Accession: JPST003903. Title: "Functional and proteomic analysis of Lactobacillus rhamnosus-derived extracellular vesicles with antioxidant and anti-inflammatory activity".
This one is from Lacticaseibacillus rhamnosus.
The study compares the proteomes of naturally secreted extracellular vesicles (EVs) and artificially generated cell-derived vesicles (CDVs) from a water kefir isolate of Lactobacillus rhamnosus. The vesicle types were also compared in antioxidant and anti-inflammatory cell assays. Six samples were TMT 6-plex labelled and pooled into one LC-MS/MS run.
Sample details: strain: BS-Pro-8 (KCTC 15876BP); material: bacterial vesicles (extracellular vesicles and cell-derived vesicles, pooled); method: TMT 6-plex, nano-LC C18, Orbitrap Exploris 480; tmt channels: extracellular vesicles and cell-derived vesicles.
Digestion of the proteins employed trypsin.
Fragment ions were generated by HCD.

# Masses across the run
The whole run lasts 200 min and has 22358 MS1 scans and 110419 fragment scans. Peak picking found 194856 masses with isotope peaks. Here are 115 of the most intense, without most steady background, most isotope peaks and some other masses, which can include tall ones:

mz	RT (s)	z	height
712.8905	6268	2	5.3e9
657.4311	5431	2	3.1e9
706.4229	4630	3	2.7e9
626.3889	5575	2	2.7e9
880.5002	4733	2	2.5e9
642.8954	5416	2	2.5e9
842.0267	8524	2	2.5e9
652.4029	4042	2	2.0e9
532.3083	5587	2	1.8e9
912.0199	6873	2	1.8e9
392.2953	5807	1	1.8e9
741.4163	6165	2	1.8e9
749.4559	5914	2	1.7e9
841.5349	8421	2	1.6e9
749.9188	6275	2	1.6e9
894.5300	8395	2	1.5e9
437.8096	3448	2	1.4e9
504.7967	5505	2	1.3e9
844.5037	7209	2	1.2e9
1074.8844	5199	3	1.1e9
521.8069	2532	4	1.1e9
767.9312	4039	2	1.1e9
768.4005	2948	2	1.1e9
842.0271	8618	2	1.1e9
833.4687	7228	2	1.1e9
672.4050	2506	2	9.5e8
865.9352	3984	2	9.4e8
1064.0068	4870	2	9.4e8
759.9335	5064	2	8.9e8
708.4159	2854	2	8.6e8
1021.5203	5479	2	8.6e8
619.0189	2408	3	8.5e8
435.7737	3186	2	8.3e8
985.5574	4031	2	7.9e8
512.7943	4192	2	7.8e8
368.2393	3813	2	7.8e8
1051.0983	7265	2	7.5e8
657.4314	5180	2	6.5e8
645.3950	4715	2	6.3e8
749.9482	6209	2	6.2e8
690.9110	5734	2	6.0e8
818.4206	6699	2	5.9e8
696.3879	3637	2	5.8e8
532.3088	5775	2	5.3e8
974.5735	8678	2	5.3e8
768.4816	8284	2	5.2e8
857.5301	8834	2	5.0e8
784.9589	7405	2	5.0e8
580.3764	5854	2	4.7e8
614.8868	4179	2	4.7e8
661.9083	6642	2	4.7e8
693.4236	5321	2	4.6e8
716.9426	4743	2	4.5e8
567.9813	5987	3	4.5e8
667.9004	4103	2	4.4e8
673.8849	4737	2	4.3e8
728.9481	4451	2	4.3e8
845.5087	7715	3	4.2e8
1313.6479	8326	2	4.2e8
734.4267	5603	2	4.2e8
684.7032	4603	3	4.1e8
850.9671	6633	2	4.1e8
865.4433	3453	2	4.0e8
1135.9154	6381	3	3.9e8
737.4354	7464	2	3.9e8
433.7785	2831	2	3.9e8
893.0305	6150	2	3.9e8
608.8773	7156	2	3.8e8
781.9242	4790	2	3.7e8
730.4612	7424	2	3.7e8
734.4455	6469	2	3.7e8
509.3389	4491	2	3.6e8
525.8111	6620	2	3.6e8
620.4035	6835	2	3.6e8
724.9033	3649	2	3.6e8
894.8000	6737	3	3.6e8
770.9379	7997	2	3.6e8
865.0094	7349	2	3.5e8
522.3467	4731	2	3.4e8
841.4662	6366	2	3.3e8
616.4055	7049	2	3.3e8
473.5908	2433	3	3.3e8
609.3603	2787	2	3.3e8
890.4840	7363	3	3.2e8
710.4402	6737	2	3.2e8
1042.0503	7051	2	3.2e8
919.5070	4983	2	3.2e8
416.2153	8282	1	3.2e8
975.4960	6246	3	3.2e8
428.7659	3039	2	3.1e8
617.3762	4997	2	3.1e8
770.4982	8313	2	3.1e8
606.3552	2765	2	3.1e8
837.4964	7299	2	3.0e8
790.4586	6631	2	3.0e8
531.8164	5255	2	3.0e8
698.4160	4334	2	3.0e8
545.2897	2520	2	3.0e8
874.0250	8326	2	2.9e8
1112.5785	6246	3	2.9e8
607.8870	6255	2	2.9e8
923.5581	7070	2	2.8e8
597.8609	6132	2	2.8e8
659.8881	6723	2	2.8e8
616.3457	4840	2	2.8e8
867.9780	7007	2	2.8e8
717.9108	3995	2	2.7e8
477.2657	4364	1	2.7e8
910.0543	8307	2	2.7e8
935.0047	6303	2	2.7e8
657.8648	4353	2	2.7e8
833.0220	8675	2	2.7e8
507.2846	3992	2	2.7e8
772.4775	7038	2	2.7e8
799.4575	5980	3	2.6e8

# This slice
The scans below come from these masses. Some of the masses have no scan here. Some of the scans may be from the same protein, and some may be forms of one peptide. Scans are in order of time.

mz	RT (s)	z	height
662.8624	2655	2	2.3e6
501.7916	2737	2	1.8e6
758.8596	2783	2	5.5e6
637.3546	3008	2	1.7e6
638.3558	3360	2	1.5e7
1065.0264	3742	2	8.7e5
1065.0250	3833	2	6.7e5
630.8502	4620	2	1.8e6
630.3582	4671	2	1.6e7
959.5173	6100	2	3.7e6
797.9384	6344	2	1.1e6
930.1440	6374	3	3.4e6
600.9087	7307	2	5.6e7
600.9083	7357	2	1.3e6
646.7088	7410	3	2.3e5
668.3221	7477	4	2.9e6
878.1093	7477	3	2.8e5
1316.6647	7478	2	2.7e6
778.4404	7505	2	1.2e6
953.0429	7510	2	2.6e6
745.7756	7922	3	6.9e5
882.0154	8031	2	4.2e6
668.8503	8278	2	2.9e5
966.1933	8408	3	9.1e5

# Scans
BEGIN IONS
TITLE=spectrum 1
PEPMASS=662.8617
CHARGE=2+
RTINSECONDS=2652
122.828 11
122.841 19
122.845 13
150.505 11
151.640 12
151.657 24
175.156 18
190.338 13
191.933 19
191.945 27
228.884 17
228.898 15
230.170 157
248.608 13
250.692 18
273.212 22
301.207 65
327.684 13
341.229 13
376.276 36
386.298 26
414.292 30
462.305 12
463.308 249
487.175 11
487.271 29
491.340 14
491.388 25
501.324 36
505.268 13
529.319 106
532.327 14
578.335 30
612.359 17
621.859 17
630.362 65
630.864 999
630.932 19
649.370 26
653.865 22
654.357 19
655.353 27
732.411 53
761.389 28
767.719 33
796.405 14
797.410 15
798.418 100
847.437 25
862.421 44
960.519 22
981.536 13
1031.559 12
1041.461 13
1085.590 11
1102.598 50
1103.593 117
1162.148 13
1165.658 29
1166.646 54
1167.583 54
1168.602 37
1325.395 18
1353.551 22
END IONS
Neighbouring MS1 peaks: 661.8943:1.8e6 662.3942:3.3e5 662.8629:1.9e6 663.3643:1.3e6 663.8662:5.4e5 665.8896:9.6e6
Peptide candidates: {"[+229.1629]-AIDM[+15.9949]AN[+0.9840]SK[+229.1629]": 0.99}
From: Small ribosomal subunit protein bS20 (rpsT, A0A853J3Y5)
Assigned peaks:
376.276	y_1 +K[+229.1629]
463.308	y_2 +S
578.335	y_3 +N[+0.9840]
649.370	y_4 +A
796.405	y_5 +M[+15.9949]
301.207	b_1 +[+229.1629]-A
414.292	b_2 +I
529.319	b_3 +D
862.421	b_6 +M[+15.9949]AN[+0.9840]
732.411	y_5-64
847.437	y_6-64
960.519	y_7-64
612.359	b_4-64
798.418	b_6-64
273.212	a_1
386.298	a_2
501.324	a_3
630.864	parent-64^2
230.170	whole tag

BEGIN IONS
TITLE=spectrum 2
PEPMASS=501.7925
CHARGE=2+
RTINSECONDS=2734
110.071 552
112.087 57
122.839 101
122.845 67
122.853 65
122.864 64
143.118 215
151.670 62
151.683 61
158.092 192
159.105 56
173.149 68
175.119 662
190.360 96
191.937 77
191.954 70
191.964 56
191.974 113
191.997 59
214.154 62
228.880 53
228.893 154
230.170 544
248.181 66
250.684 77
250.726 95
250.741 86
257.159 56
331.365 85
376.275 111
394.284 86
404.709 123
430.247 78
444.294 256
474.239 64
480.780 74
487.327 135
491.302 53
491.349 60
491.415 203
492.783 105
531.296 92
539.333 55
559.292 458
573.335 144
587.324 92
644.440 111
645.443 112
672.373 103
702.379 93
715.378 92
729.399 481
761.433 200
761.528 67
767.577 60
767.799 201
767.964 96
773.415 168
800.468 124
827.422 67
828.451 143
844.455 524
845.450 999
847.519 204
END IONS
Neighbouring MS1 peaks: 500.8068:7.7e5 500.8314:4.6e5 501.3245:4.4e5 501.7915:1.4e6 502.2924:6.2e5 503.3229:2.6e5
Peptide candidates: {"[+229.1629]-AEEIGVR": 0.99}
From: Bifunctional protein FolD (folD, A0AAX0K2M0)
Assigned peaks:
175.119	y_1 +R
444.294	y_4 +IGV
573.335	y_5 +E
702.379	y_6 +E
430.247	b_2 +[+229.1629]-AE
559.292	b_3 +E
672.373	b_4 +I
729.399	b_5 +G
158.092	y_1-17
257.159	y_2-17
531.296	a_3
492.783	parent-18^2
112.087	immonium R-17
230.170	whole tag

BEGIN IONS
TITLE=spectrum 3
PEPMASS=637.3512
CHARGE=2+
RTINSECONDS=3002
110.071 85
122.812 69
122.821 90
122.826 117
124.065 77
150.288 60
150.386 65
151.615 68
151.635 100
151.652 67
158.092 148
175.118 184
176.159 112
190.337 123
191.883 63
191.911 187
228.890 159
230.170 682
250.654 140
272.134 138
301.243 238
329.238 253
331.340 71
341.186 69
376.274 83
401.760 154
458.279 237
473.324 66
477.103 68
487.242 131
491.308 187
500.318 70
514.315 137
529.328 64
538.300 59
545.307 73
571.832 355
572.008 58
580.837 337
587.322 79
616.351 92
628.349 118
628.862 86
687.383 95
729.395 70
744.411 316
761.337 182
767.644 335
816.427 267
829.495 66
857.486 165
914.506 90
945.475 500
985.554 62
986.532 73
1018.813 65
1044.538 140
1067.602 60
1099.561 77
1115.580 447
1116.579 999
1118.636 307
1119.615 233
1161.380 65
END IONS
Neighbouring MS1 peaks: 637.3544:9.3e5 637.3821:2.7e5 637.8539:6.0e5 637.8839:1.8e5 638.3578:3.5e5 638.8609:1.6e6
Peptide candidates: {"[+229.1629]-VESAAGIGAGGR": 0.90}
From: NCS2 family permease (BWR10_00820, A0A0D6UBY4)
Assigned peaks:
175.118	y_1 +R
587.322	y_7
729.395	y_9 +AA
816.427	y_10 +S
945.475	y_11 +E
329.238	b_1 +[+229.1629]-V
458.279	b_2 +E
545.307	b_3 +S
616.351	b_4 +A
687.383	b_5 +A
744.411	b_6 +G
857.486	b_7 +I
914.506	b_8 +G
985.554	b_9 +A
158.092	y_1-17
272.134	y_3-17
301.243	a_1
829.495	a_7
628.349	parent-18^2
230.170	whole tag

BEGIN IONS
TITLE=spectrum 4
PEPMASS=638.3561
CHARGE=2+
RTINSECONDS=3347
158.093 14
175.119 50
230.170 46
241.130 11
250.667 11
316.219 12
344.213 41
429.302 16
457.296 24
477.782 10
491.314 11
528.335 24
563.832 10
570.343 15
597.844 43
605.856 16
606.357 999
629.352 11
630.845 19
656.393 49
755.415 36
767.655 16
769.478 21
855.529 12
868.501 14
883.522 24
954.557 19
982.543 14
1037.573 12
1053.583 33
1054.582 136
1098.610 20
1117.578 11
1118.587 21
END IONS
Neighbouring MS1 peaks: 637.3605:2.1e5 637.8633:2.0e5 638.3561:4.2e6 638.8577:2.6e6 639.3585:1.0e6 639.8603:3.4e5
Peptide candidates: {"[+229.1629]-NIAQLNAM[+15.9949]R": 0.99}
From: Small ribosomal subunit protein bS20 (rpsT, A0A853J3Y5)
Assigned peaks:
175.119	y_1 +R
344.213	b_1 +[+229.1629]-N
457.296	b_2 +I
528.335	b_3 +A
656.393	b_4 +Q
769.478	b_5 +L
883.522	b_6 +N
954.557	b_7 +A
158.093	y_1-17
755.415	y_7-64
868.501	y_8-64
316.219	a_1
429.302	a_2
855.529	a_6
606.357	parent-64^2
629.352	parent-18^2
230.170	whole tag

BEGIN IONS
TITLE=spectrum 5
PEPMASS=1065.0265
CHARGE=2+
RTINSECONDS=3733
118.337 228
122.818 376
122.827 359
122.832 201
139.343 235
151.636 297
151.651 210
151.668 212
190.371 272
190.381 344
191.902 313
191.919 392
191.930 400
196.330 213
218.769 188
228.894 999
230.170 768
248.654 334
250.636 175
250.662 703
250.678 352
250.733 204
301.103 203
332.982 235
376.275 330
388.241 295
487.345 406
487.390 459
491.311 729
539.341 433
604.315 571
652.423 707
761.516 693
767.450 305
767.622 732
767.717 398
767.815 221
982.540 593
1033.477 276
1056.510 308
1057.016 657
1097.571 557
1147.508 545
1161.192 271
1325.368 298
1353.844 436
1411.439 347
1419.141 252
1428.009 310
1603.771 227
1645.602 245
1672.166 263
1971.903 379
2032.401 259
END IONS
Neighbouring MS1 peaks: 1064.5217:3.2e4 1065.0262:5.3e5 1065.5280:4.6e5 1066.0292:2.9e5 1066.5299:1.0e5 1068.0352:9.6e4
Peptide candidates: {"[+229.1629]-SASEQNADN[+0.9840]SQDLYK[+229.1629]": 0.90}
From: Small ribosomal subunit protein bS20 (rpsT, A0A853J3Y5)
Assigned peaks:
376.275	y_1 +K[+229.1629]
539.341	y_2 +Y
652.423	y_3 +L
767.450	y_4 +D
982.540	y_6 +SQ
1097.571	y_7 +N[+0.9840]
388.241	b_2 +[+229.1629]-SA
604.315	b_4 +SE
1147.508	b_9
1056.510	parent-17^2
230.170	whole tag
1057.016	parent-17^2 13C

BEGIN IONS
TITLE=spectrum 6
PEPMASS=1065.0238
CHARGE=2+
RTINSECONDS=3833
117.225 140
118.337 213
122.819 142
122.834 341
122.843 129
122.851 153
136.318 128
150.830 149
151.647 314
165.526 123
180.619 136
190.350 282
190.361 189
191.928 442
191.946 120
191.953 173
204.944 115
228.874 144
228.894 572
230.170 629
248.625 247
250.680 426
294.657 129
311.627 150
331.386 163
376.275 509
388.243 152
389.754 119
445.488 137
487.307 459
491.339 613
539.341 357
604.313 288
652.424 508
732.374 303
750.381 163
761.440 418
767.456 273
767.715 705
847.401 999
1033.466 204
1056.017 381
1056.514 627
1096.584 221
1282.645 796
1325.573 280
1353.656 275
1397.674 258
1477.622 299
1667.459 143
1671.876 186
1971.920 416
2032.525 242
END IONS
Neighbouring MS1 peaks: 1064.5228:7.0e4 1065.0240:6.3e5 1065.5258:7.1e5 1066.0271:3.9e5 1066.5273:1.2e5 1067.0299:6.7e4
Same precursor as scan 5, but 2 min later. A modification may sit on another residue here, which would move the fragments between the two sites. Recurring here: that scan's b_2, b_4, y_1, y_2, y_3 and y_4.
Peptide candidates: {"[+229.1629]-SASEQN[+0.9840]ADNSQDLYK[+229.1629]": 0.99}
From: Small ribosomal subunit protein bS20 (rpsT, A0A853J3Y5)
Assigned peaks:
376.275	y_1 +K[+229.1629]
539.341	y_2 +Y
652.424	y_3 +L
767.456	y_4 +D
1096.584	y_7 +NSQ
1282.645	y_9 +AD
1397.674	y_10 +N[+0.9840]
388.243	b_2 +[+229.1629]-SA
604.313	b_4 +SE
732.374	b_5 +Q
847.401	b_6 +N[+0.9840]
1033.466	b_8 +AD
1477.622	b_12
1056.017	parent-18^2
1056.514	parent-17^2
230.170	whole tag

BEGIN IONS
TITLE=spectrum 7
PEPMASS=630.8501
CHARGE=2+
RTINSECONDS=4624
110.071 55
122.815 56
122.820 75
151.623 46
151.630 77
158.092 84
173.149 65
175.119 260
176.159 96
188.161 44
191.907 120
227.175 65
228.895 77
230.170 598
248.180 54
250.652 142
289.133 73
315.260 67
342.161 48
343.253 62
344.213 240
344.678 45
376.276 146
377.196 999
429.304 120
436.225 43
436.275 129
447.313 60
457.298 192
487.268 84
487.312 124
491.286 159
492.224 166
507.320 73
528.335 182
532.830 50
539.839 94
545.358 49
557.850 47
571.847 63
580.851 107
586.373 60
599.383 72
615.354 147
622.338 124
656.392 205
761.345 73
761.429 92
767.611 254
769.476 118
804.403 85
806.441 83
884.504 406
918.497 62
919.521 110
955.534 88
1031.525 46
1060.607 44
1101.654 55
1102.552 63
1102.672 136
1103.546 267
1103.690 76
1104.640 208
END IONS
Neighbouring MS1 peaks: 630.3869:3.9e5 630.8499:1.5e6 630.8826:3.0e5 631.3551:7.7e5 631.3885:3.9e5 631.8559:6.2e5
Relative to scan 4, the neutral mass is about 15.01 Da lighter. The peaks in common include that scan's b_1, b_2, b_3, b_4, b_5 and y_1.
Peptide candidates: {"[+229.1629]-NIAQLN[+0.9840]AMR": 0.99}
From: Small ribosomal subunit protein bS20 (rpsT, A0A853J3Y5)
Assigned peaks:
175.119	y_1 +R
377.196	y_3 +AM
492.224	y_4 +N[+0.9840]
804.403	y_7 +AQL
344.213	b_1 +[+229.1629]-N
457.298	b_2 +I
528.335	b_3 +A
656.392	b_4 +Q
769.476	b_5 +L
884.504	b_6 +N[+0.9840]
955.534	b_7 +A
158.092	y_1-17
289.133	y_2-17
429.304	a_2
622.338	parent-17^2
230.170	whole tag

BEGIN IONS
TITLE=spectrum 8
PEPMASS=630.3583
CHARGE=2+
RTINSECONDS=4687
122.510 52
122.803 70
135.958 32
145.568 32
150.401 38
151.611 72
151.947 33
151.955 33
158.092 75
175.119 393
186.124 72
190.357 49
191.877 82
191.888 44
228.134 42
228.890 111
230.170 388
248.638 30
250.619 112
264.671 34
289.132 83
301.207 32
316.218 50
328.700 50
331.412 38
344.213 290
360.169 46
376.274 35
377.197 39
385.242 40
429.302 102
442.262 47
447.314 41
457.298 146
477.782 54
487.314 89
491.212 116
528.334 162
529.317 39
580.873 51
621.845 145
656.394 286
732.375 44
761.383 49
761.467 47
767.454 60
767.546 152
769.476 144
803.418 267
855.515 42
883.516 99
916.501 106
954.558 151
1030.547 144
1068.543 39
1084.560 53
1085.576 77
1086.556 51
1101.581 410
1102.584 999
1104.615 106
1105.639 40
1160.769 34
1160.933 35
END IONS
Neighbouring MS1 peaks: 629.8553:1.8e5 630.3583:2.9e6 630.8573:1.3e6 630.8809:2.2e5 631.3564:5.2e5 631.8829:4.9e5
Against scan 7, the neutral mass is about 0.98 Da lighter. Recurring here: scan 7's b_1, b_2, b_3, b_4, b_5, y_1 and y_3. Moved by the same mass: scan 7's b_6 to 883.516, b_7 to 954.558, y_7 to 803.418.
Peptide candidates: {"[+229.1629]-NIAQLNAMR": 0.99}
From: Small ribosomal subunit protein bS20 (rpsT, A0A853J3Y5)
Assigned peaks:
175.119	y_1 +R
377.197	y_3 +AM
732.375	y_6 +QLN
803.418	y_7 +A
916.501	y_8 +I
344.213	b_1 +[+229.1629]-N
457.298	b_2 +I
528.334	b_3 +A
656.394	b_4 +Q
769.476	b_5 +L
883.516	b_6 +N
954.558	b_7 +A
158.092	y_1-17
289.132	y_2-17
360.169	y_3-17
316.218	a_1
429.302	a_2
621.845	parent-17^2
230.170	whole tag

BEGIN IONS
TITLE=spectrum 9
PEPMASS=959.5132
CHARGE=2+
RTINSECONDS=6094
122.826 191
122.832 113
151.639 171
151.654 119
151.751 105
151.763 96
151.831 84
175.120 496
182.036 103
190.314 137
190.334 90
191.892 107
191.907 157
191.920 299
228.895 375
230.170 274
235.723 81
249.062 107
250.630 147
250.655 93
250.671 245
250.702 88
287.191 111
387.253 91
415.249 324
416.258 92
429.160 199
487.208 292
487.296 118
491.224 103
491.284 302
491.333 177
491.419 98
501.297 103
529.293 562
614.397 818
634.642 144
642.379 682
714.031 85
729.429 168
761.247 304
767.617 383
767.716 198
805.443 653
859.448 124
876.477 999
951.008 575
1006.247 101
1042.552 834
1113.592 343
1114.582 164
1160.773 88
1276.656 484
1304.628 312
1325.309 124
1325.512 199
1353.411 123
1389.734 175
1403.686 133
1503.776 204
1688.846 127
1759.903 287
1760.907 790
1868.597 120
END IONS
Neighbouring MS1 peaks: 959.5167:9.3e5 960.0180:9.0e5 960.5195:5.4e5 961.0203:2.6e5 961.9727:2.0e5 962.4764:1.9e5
Peptide candidates: {"[+229.1629]-GQNIYAPSEDVVQLR": 0.99}
From: Phosphate ABC transporter ATP-binding protein (BWR10_04270, A0AAX0K3R2)
Assigned peaks:
175.120	y_1 +R
416.258	y_3 +QL
614.397	y_5 +VV
729.429	y_6 +D
1042.552	y_9 +PSE
1113.592	y_10 +A
1276.656	y_11 +Y
1389.734	y_12 +I
1503.776	y_13 +N
287.191	b_1 +[+229.1629]-G
415.249	b_2 +Q
529.293	b_3 +N
642.379	b_4 +I
805.443	b_5 +Y
876.477	b_6 +A
1304.628	b_10
1403.686	b_11 +V
859.448	b_6-17
387.253	a_2
501.297	a_3
951.008	parent-17^2
429.160	internal PSED
230.170	whole tag

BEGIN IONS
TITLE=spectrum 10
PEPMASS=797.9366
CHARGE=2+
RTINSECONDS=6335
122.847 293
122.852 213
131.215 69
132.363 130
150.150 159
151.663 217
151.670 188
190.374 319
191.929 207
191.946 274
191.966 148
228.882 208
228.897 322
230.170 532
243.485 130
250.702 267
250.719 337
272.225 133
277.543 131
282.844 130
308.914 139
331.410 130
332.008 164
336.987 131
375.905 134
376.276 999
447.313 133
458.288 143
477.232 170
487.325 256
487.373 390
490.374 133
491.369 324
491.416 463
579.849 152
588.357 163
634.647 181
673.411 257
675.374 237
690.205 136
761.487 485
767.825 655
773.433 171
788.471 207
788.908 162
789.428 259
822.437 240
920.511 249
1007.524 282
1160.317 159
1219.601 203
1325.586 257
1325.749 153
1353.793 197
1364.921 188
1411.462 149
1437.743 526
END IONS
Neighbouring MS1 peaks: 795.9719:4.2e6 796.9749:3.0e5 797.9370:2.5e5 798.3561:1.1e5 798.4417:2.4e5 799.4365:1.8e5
Peptide candidates: {"[+229.1629]-GMGSLFANPDK[+229.1629]": 0.50}
From: NCS2 family permease (BWR10_00820, A0A0D6UBY4), if the peptide is right
Assigned peaks:
376.276	y_1 +K[+229.1629]
588.357	y_3 +PD
773.433	y_5 +AN
920.511	y_6 +F
675.374	b_5
822.437	b_6 +F
1007.524	b_8 +AN
1219.601	b_10 +PD
789.428	parent-17^2
230.170	whole tag

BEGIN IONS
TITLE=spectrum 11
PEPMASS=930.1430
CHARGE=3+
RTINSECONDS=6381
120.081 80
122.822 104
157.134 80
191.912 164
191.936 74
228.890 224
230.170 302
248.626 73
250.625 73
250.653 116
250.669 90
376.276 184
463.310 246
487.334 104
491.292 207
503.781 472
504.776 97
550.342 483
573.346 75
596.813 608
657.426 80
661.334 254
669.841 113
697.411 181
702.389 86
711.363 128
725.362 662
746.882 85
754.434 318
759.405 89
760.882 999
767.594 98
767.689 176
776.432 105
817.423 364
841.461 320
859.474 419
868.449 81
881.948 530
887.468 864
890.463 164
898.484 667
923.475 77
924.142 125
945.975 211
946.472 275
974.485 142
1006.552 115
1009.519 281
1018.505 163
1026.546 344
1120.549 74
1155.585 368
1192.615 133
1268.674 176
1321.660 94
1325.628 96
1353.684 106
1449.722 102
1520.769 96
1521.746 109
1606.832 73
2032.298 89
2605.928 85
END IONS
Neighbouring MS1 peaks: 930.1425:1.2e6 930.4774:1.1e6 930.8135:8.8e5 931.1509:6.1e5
Peptide candidates: {"[+229.1629]-RTGIFSDADEQALEQGSGFSSK[+229.1629]": 0.99}
From: NCS2 family permease (BWR10_00820, A0A0D6UBY4)
Assigned peaks:
376.276	y_1 +K[+229.1629]
463.310	y_2 +S
550.342	y_3 +S
697.411	y_4 +F
754.434	y_5 +G
841.461	y_6 +S
898.484	y_7 +G
1026.546	y_8 +Q
1155.585	y_9 +E
1268.674	y_10 +L
657.426	b_4
1006.552	b_7 +FSD
503.781	b_7^2
1192.615	b_9 +AD
596.813	b_9^2
1321.660	b_10 +E
661.334	b_10^2
1449.722	b_11 +Q
725.362	b_11^2
1520.769	b_12 +A
760.882	b_12^2
817.423	b_13^2 +L
881.948	b_14^2 +E
945.975	b_15^2 +Q
974.485	b_16^2 +G
1009.519	y_8-17
504.776	y_8-18^2
924.142	parent-18^3
120.081	immonium F
230.170	whole tag
946.472	b_15^2 13C

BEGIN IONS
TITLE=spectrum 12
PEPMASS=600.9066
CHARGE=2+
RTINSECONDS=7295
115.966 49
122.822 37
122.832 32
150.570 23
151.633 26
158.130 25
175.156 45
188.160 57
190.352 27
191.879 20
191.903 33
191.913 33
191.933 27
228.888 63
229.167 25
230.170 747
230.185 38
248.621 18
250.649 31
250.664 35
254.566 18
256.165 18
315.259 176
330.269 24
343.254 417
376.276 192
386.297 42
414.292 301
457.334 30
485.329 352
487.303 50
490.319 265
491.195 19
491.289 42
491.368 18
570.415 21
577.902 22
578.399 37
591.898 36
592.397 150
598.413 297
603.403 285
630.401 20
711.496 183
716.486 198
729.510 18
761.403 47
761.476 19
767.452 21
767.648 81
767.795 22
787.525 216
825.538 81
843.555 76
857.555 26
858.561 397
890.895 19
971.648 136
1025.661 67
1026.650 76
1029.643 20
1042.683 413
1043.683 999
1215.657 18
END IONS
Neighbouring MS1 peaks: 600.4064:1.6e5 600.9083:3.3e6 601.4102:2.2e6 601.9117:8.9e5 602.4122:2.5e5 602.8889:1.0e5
Peptide candidates: {"[+229.1629]-LAALLNK[+229.1629]": 0.99}
From: Small ribosomal subunit protein bS20 (rpsT, A0A853J3Y5)
Assigned peaks:
376.276	y_1 +K[+229.1629]
490.319	y_2 +N
603.403	y_3 +L
716.486	y_4 +L
787.525	y_5 +A
858.561	y_6 +A
343.254	b_1 +[+229.1629]-L
414.292	b_2 +A
485.329	b_3 +A
598.413	b_4 +L
711.496	b_5 +L
825.538	b_6 +N
315.259	a_1
386.297	a_2
457.334	a_3
570.415	a_4
591.898	parent-18^2
592.397	parent-17^2
256.165	internal AAL
230.170	whole tag

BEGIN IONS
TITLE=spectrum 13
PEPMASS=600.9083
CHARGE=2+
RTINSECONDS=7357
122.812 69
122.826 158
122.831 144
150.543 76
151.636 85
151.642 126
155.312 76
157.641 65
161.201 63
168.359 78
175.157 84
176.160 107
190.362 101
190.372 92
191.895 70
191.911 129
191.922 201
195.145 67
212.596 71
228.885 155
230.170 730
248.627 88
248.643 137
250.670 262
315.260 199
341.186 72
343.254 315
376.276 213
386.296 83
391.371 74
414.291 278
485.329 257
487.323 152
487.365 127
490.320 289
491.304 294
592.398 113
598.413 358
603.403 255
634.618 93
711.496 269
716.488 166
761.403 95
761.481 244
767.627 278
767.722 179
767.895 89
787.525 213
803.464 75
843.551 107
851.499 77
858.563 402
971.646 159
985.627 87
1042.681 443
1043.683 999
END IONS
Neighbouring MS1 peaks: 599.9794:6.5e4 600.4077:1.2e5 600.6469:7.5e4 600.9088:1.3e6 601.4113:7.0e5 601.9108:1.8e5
Same precursor as scan 12. Recurring here: that scan's b_4, b_5, y_1, y_2, y_3, y_4, y_5 and y_6.
Peptide candidates: {"[+229.1629]-LAALLNK[+229.1629]": 0.99}
From: Small ribosomal subunit protein bS20 (rpsT, A0A853J3Y5)
Assigned peaks:
376.276	y_1 +K[+229.1629]
490.320	y_2 +N
603.403	y_3 +L
716.488	y_4 +L
787.525	y_5 +A
858.563	y_6 +A
343.254	b_1 +[+229.1629]-L
414.291	b_2 +A
485.329	b_3 +A
598.413	b_4 +L
711.496	b_5 +L
315.260	a_1
386.296	a_2
592.398	parent-17^2
230.170	whole tag

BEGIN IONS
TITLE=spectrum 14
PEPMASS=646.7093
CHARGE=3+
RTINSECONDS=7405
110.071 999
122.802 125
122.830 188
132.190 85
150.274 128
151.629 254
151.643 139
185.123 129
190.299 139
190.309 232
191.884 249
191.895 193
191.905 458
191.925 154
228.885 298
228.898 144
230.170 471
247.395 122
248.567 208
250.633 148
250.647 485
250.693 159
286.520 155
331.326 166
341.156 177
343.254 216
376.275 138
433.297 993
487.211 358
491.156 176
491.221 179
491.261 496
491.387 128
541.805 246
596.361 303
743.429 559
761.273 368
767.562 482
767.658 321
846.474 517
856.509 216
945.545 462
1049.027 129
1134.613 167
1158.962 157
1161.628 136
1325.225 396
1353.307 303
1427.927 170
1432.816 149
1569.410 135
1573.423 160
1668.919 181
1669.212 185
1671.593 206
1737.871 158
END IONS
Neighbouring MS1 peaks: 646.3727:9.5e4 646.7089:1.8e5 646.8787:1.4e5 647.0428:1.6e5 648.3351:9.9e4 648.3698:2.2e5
Peptide candidates: {"[+229.1629]-IITSSDVHLFYGK[+229.1629]": 0.99}
From: Phosphate ABC transporter ATP-binding protein (BWR10_04270, A0AAX0K3R2)
Assigned peaks:
376.275	y_1 +K[+229.1629]
433.297	y_2 +G
596.361	y_3 +Y
743.429	y_4 +F
856.509	y_5 +L
343.254	b_1 +[+229.1629]-I
846.474	b_6
945.545	b_7 +V
541.805	b_8^2 +H
110.071	immonium H
230.170	whole tag

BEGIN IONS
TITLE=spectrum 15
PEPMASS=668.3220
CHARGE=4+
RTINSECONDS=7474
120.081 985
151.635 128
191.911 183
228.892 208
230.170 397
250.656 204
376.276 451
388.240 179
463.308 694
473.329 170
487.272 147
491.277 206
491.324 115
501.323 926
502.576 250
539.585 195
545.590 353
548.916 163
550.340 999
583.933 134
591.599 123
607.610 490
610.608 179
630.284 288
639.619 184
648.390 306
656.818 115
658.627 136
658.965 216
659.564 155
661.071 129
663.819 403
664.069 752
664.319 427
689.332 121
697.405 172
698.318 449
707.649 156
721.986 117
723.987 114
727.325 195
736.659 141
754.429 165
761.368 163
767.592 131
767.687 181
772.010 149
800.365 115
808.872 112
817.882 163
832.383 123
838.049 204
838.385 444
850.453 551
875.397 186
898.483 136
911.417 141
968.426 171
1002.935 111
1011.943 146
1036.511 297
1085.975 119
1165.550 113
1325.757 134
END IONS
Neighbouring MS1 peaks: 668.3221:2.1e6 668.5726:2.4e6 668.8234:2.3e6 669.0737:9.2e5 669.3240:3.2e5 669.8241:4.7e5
Relative to scan 11, this peptide measures about 118.15 Da lighter. The peaks in common include scan 11's y_1, y_2, y_3, y_4, y_5 and y_7.
Peptide candidates: {"[+229.1629]-TGIFSDADEQALEQGSGFSSK[+229.1629] with a calcium ion in place of two protons (+37.947 Da) (unlocalised)": 0.90}
From: NCS2 family permease (BWR10_00820, A0A0D6UBY4)
Assigned peaks:
376.276	y_1 +K[+229.1629]
463.308	y_2 +S
550.340	y_3 +S
697.405	y_4 +F
754.429	y_5 +G
898.483	y_7 +GS
689.332	y_11^2
817.882	y_13^2 +EQ
875.397	y_14^2 +D
968.426	y_16^2 +DA
1011.943	y_17^2 +S
388.240	b_2 +[+229.1629]-TG
501.323	b_3 +I
648.390	b_4 +F
850.453	b_6 +SD
1036.511	b_8 +AD
1165.550	b_9 +E
808.872	y_13-18^2
1002.935	y_17-18^2
473.329	a_3
663.819	parent-18^4
664.069	parent-17^4
120.081	immonium F
230.170	whole tag
664.319	parent-17^4 13C

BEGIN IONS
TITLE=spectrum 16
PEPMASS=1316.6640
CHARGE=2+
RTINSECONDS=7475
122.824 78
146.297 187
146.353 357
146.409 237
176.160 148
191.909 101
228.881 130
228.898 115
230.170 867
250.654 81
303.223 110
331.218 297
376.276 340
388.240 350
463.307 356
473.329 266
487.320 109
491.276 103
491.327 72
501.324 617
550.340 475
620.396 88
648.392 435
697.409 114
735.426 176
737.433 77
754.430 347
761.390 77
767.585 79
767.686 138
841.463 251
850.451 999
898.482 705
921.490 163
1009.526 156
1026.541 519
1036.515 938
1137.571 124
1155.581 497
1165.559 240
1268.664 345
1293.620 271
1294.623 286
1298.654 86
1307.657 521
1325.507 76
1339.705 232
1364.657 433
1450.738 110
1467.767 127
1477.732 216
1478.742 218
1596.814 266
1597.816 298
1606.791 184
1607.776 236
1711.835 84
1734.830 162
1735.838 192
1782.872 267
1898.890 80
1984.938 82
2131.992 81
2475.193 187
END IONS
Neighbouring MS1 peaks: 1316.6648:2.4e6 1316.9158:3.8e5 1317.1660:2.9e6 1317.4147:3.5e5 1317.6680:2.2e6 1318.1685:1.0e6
Relative to scan 15, this peptide measures about 37.95 Da lighter. Recurring here: that scan's b_8, b_9, y_1, y_2, y_3, y_4, y_5 and y_7.
Peptide candidates: {"[+229.1629]-TGIFSDADEQALEQGSGFSSK[+229.1629]": 0.99}
From: NCS2 family permease (BWR10_00820, A0A0D6UBY4)
Assigned peaks:
376.276	y_1 +K[+229.1629]
463.307	y_2 +S
550.340	y_3 +S
697.409	y_4 +F
754.430	y_5 +G
841.463	y_6 +S
898.482	y_7 +G
1026.541	y_8 +Q
1155.581	y_9 +E
1268.664	y_10 +L
1339.705	y_11 +A
1467.767	y_12 +Q
1596.814	y_13 +E
1711.835	y_14 +D
1782.872	y_15 +A
1984.938	y_17 +SD
2131.992	y_18 +F
331.218	b_1 +[+229.1629]-T
388.240	b_2 +G
501.324	b_3 +I
648.392	b_4 +F
735.426	b_5 +S
850.451	b_6 +D
921.490	b_7 +A
1036.515	b_8 +D
1165.559	b_9 +E
1293.620	b_10 +Q
1364.657	b_11 +A
1477.732	b_12 +L
1606.791	b_13 +E
1734.830	b_14 +Q
1009.526	y_8-17
1137.571	y_9-18
1450.738	y_12-17
303.223	a_1
473.329	a_3
620.396	a_4
1307.657	parent-18^2
230.170	whole tag
1294.623	b_10 13C
1478.742	b_12 13C
1597.816	y_13 13C
1735.838	b_14 13C

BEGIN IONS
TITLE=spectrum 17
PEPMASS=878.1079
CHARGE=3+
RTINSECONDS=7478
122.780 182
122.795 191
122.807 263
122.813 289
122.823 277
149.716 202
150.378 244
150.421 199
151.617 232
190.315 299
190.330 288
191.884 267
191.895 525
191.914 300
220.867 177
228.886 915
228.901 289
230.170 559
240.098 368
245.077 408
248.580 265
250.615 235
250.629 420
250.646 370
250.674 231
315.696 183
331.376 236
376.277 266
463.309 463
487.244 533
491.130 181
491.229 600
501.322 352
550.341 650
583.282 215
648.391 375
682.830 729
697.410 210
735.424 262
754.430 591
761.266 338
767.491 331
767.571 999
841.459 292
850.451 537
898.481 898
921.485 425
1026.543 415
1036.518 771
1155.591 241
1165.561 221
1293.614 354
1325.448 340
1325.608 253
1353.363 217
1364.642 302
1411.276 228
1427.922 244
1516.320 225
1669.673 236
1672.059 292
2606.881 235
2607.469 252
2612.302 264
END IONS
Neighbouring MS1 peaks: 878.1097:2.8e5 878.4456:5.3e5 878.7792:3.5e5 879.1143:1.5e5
Same neutral mass as scan 16, at another charge and at about the same time. Recurring here: that scan's y_2, y_3, y_4, y_5, y_6, y_7, y_8 and y_9.
Peptide candidates: {"[+229.1629]-TGIFSDADEQALEQGSGFSSK[+229.1629]": 0.99}
From: NCS2 family permease (BWR10_00820, A0A0D6UBY4)
Assigned peaks:
376.277	y_1 +K[+229.1629]
463.309	y_2 +S
550.341	y_3 +S
697.410	y_4 +F
754.430	y_5 +G
841.459	y_6 +S
898.481	y_7 +G
1026.543	y_8 +Q
1155.591	y_9 +E
501.322	b_3 +[+229.1629]-TGI
648.391	b_4 +F
735.424	b_5 +S
850.451	b_6 +D
921.485	b_7 +A
1036.518	b_8 +D
1165.561	b_9 +E
1293.614	b_10 +Q
1364.642	b_11 +A
230.170	whole tag

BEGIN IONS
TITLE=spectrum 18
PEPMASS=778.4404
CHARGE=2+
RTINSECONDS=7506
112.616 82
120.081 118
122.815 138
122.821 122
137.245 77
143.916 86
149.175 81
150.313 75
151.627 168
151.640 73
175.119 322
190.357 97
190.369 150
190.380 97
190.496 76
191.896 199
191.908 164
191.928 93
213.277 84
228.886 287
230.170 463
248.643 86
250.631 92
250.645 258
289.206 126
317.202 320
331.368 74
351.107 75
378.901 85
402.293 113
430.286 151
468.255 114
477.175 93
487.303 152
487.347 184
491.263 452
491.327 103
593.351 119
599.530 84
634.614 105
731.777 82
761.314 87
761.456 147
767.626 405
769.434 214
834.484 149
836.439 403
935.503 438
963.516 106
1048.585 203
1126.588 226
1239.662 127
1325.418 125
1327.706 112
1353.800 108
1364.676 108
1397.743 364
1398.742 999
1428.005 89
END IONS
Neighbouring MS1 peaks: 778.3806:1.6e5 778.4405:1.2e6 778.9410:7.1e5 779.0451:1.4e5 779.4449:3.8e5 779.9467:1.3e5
Peptide candidates: {"[+229.1629]-SIYENVIYGLR": 0.99}
From: Phosphate ABC transporter ATP-binding protein (BWR10_04270, A0AAX0K3R2)
Assigned peaks:
175.119	y_1 +R
834.484	y_7
963.516	y_8 +E
1126.588	y_9 +Y
1239.662	y_10 +I
317.202	b_1 +[+229.1629]-S
430.286	b_2 +I
593.351	b_3 +Y
836.439	b_5 +EN
935.503	b_6 +V
1048.585	b_7 +I
491.263	y_4-17
289.206	a_1
402.293	a_2
769.434	parent-18^2
230.170	whole tag

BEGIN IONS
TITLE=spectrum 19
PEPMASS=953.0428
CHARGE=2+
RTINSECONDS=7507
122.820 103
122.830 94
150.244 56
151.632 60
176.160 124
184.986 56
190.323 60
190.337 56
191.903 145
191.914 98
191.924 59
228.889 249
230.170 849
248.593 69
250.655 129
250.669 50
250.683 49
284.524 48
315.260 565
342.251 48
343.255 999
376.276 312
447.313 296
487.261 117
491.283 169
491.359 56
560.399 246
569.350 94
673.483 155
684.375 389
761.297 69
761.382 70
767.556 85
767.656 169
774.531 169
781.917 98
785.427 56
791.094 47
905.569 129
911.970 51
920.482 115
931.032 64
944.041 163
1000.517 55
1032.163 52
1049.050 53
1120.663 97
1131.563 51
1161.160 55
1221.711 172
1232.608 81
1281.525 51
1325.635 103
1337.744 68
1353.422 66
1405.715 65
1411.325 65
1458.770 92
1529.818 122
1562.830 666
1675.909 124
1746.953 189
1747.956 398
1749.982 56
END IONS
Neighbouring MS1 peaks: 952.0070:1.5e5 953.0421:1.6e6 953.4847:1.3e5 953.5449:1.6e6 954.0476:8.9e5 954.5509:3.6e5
Peptide candidates: {"[+229.1629]-LPEDTSQMTLLAK[+229.1629]": 0.99}
From: Bifunctional protein FolD (folD, A0AAX0K2M0)
Assigned peaks:
376.276	y_1 +K[+229.1629]
447.313	y_2 +A
560.399	y_3 +L
673.483	y_4 +L
774.531	y_5 +T
905.569	y_6 +M
1120.663	y_8 +SQ
1221.711	y_9 +T
1562.830	y_12 +PED
781.917	y_12^2
343.255	b_1 +[+229.1629]-L
569.350	b_3 +PE
684.375	b_4 +D
785.427	b_5 +T
1000.517	b_7 +SQ
1131.563	b_8 +M
1232.608	b_9 +T
1458.770	b_11 +LL
1529.818	b_12 +A
315.260	a_1
944.041	parent-18^2
230.170	whole tag

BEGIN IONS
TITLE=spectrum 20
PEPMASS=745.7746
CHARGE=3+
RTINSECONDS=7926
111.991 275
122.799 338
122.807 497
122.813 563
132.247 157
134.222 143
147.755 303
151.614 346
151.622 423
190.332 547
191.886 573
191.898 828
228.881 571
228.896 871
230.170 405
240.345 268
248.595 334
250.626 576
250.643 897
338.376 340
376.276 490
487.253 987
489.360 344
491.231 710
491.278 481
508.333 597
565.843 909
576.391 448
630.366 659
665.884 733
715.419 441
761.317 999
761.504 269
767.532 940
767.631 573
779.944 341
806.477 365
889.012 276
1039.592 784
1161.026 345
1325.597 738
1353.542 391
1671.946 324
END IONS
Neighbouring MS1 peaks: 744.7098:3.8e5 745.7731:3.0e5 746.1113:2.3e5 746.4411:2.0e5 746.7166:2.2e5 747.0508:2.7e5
Peptide candidates: {"[+229.1629]-DK[+229.1629]SILDEAVETSLK[+229.1629]": 0.99}
From: Phosphate ABC transporter ATP-binding protein (BWR10_04270, A0AAX0K3R2)
Assigned peaks:
376.276	y_1 +K[+229.1629]
489.360	y_2 +L
576.391	y_3 +S
806.477	y_5 +ET
508.333	b_5^2
565.843	b_6^2 +D
630.366	b_7^2 +E
665.884	b_8^2 +A
715.419	b_9^2 +V
779.944	b_10^2 +E
230.170	whole tag

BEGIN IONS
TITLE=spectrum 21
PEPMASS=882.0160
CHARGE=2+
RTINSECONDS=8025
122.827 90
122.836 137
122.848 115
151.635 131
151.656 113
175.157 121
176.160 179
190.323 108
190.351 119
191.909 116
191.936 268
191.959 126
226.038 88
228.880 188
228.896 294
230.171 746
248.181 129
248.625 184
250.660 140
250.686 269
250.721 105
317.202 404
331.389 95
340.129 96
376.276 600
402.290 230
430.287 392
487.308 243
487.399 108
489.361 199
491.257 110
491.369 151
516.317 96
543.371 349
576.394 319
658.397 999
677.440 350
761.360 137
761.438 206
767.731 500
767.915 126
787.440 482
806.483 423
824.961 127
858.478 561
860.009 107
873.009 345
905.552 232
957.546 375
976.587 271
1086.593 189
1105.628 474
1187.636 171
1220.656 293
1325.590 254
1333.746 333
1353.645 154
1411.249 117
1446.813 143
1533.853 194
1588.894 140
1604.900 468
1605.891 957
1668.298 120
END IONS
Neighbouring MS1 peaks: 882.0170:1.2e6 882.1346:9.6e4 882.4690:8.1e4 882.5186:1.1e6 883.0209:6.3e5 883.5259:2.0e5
Against scan 20, this peptide measures about 472.28 Da lighter. The peaks in common include scan 20's y_1, y_2, y_3 and y_5.
Peptide candidates: {"[+229.1629]-SILDEAVETSLK[+229.1629]": 0.99}
From: Phosphate ABC transporter ATP-binding protein (BWR10_04270, A0AAX0K3R2)
Assigned peaks:
376.276	y_1 +K[+229.1629]
489.361	y_2 +L
576.394	y_3 +S
677.440	y_4 +T
806.483	y_5 +E
905.552	y_6 +V
976.587	y_7 +A
1105.628	y_8 +E
1220.656	y_9 +D
1333.746	y_10 +L
317.202	b_1 +[+229.1629]-S
430.287	b_2 +I
543.371	b_3 +L
658.397	b_4 +D
787.440	b_5 +E
858.478	b_6 +A
957.546	b_7 +V
1086.593	b_8 +E
1187.636	b_9 +T
402.290	a_2
873.009	parent-18^2
230.171	whole tag

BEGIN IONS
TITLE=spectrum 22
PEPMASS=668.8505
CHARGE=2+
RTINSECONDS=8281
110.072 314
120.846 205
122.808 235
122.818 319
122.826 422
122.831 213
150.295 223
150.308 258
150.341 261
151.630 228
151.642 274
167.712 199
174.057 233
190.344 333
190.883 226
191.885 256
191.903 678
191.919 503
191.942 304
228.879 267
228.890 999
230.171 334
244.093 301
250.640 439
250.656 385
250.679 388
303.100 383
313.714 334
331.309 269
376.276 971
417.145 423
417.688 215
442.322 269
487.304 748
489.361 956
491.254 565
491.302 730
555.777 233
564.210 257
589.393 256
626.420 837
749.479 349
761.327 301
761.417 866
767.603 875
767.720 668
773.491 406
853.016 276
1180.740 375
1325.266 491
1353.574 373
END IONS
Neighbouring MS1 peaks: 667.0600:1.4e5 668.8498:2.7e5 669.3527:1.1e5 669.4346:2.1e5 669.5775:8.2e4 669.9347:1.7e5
Peptide candidates: {"[+42.0106]-MENFFHLK[+229.1629]": 0.99}
From: NCS2 family permease (BWR10_00820, A0A0D6UBY4)
Assigned peaks:
376.276	y_1 +K[+229.1629]
489.361	y_2 +L
626.420	y_3 +H
773.491	y_4 +F
174.057	b_1 +[+42.0106]-M
303.100	b_2 +E
417.145	b_3 +N
564.210	b_4 +F
110.072	immonium H
230.171	whole tag

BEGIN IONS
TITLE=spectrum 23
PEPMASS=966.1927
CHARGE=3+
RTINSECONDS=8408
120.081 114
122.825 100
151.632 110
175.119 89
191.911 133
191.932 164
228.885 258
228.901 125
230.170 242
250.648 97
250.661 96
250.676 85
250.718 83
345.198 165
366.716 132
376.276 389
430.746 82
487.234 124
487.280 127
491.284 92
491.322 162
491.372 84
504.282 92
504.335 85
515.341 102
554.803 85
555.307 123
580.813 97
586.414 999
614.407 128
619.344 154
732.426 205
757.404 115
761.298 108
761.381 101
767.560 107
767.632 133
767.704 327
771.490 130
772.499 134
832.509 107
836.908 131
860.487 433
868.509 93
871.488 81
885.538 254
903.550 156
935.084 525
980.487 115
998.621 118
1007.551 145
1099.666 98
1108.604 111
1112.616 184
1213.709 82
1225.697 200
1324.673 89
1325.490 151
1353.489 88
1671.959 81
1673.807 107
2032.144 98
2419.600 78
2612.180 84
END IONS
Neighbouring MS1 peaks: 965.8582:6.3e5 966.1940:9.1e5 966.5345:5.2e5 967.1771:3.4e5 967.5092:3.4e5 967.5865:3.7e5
Peptide candidates: {"[+229.1629]-NAGFLQFTSEASSINTINGQPLK[+229.1629] via the M+1 peak": 0.98}
From: NCS2 family permease (BWR10_00820, A0A0D6UBY4)
Assigned peaks:
376.276	y_1 +K[+229.1629]
586.414	y_3 +PL
771.490	y_5 +GQ
885.538	y_6 +N
998.621	y_7 +I
1099.666	y_8 +T
1213.709	y_9 +N
619.344	b_4
732.426	b_5 +L
860.487	b_6 +Q
1007.551	b_7 +F
1108.604	b_8 +T
1324.673	b_10 +SE
868.509	y_6-17
120.081	immonium F
230.170	whole tag
772.499	y_5 13C

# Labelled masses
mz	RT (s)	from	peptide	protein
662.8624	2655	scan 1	[+229.1629]-AIDM[+15.9949]AN[+0.9840]SK[+229.1629]	rpsT
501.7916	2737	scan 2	[+229.1629]-AEEIGVR	folD
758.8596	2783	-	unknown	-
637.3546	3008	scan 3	[+229.1629]-VESAAGIGAGGR	NCS2 family permease (A0A0D6UBY4)
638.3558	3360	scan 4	[+229.1629]-NIAQLNAM[+15.9949]R	rpsT
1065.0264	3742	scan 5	[+229.1629]-SASEQNADN[+0.9840]SQDLYK[+229.1629]	rpsT
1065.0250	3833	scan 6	[+229.1629]-SASEQN[+0.9840]ADNSQDLYK[+229.1629]	rpsT
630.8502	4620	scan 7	[+229.1629]-NIAQLN[+0.9840]AMR	rpsT
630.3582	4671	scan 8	[+229.1629]-NIAQLNAMR	rpsT
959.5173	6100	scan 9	[+229.1629]-GQNIYAPSEDVVQLR	Phosphate ABC transporter ATP-binding protein (A0AAX0K3R2)
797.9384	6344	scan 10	[+229.1629]-GMGSLFANPDK[+229.1629] (uncertain)	NCS2 family permease (A0A0D6UBY4), if the peptide is right
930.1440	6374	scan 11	[+229.1629]-RTGIFSDADEQALEQGSGFSSK[+229.1629]	NCS2 family permease (A0A0D6UBY4)
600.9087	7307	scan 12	[+229.1629]-LAALLNK[+229.1629]	rpsT
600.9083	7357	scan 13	[+229.1629]-LAALLNK[+229.1629]	rpsT
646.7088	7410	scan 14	[+229.1629]-IITSSDVHLFYGK[+229.1629]	Phosphate ABC transporter ATP-binding protein (A0AAX0K3R2)
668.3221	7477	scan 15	[+229.1629]-TGIFSDADEQALEQGSGFSSK[+229.1629], carrying a calcium ion in place of two protons (+37.947 Da) at an undetermined site	NCS2 family permease (A0A0D6UBY4)
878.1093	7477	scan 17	[+229.1629]-TGIFSDADEQALEQGSGFSSK[+229.1629]	NCS2 family permease (A0A0D6UBY4)
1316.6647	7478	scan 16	[+229.1629]-TGIFSDADEQALEQGSGFSSK[+229.1629]	NCS2 family permease (A0A0D6UBY4)
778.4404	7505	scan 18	[+229.1629]-SIYENVIYGLR	Phosphate ABC transporter ATP-binding protein (A0AAX0K3R2)
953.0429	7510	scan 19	[+229.1629]-LPEDTSQMTLLAK[+229.1629]	folD
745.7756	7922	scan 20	[+229.1629]-DK[+229.1629]SILDEAVETSLK[+229.1629]	Phosphate ABC transporter ATP-binding protein (A0AAX0K3R2)
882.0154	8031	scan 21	[+229.1629]-SILDEAVETSLK[+229.1629]	Phosphate ABC transporter ATP-binding protein (A0AAX0K3R2)
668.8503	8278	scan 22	[+42.0106]-MENFFHLK[+229.1629]	NCS2 family permease (A0A0D6UBY4)
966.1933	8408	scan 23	[+229.1629]-NAGFLQFTSEASSINTINGQPLK[+229.1629] via the M+1 peak	NCS2 family permease (A0A0D6UBY4)

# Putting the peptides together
- Scans 1, 4, 5, 6, 7, 8, 12 and 13: 4 peptides of Small ribosomal subunit protein bS20 (rpsT, A0A853J3Y5). These scans cover residues 21-29, 37-51, 56-63 and 78-84 of its 84 residues.
- Scans 2 and 19: 2 peptides of Bifunctional protein FolD (folD, A0AAX0K2M0). These scans cover residues 56-62 and 68-80 of its 283 residues.
- Scans 3, 11, 15, 16, 17, 22 and 23: 5 peptides of NCS2 family permease (BWR10_00820, A0A0D6UBY4). These scans cover residues 1-8, 149-171, 309-330 and 357-368 of its 485 residues. Scan 10 may belong here too.
- Scans 9, 14, 18, 20 and 21: 5 peptides of Phosphate ABC transporter ATP-binding protein (BWR10_04270, A0AAX0K3R2). These scans cover residues 7-19, 73-87, 103-113 and 119-132 of its 254 residues.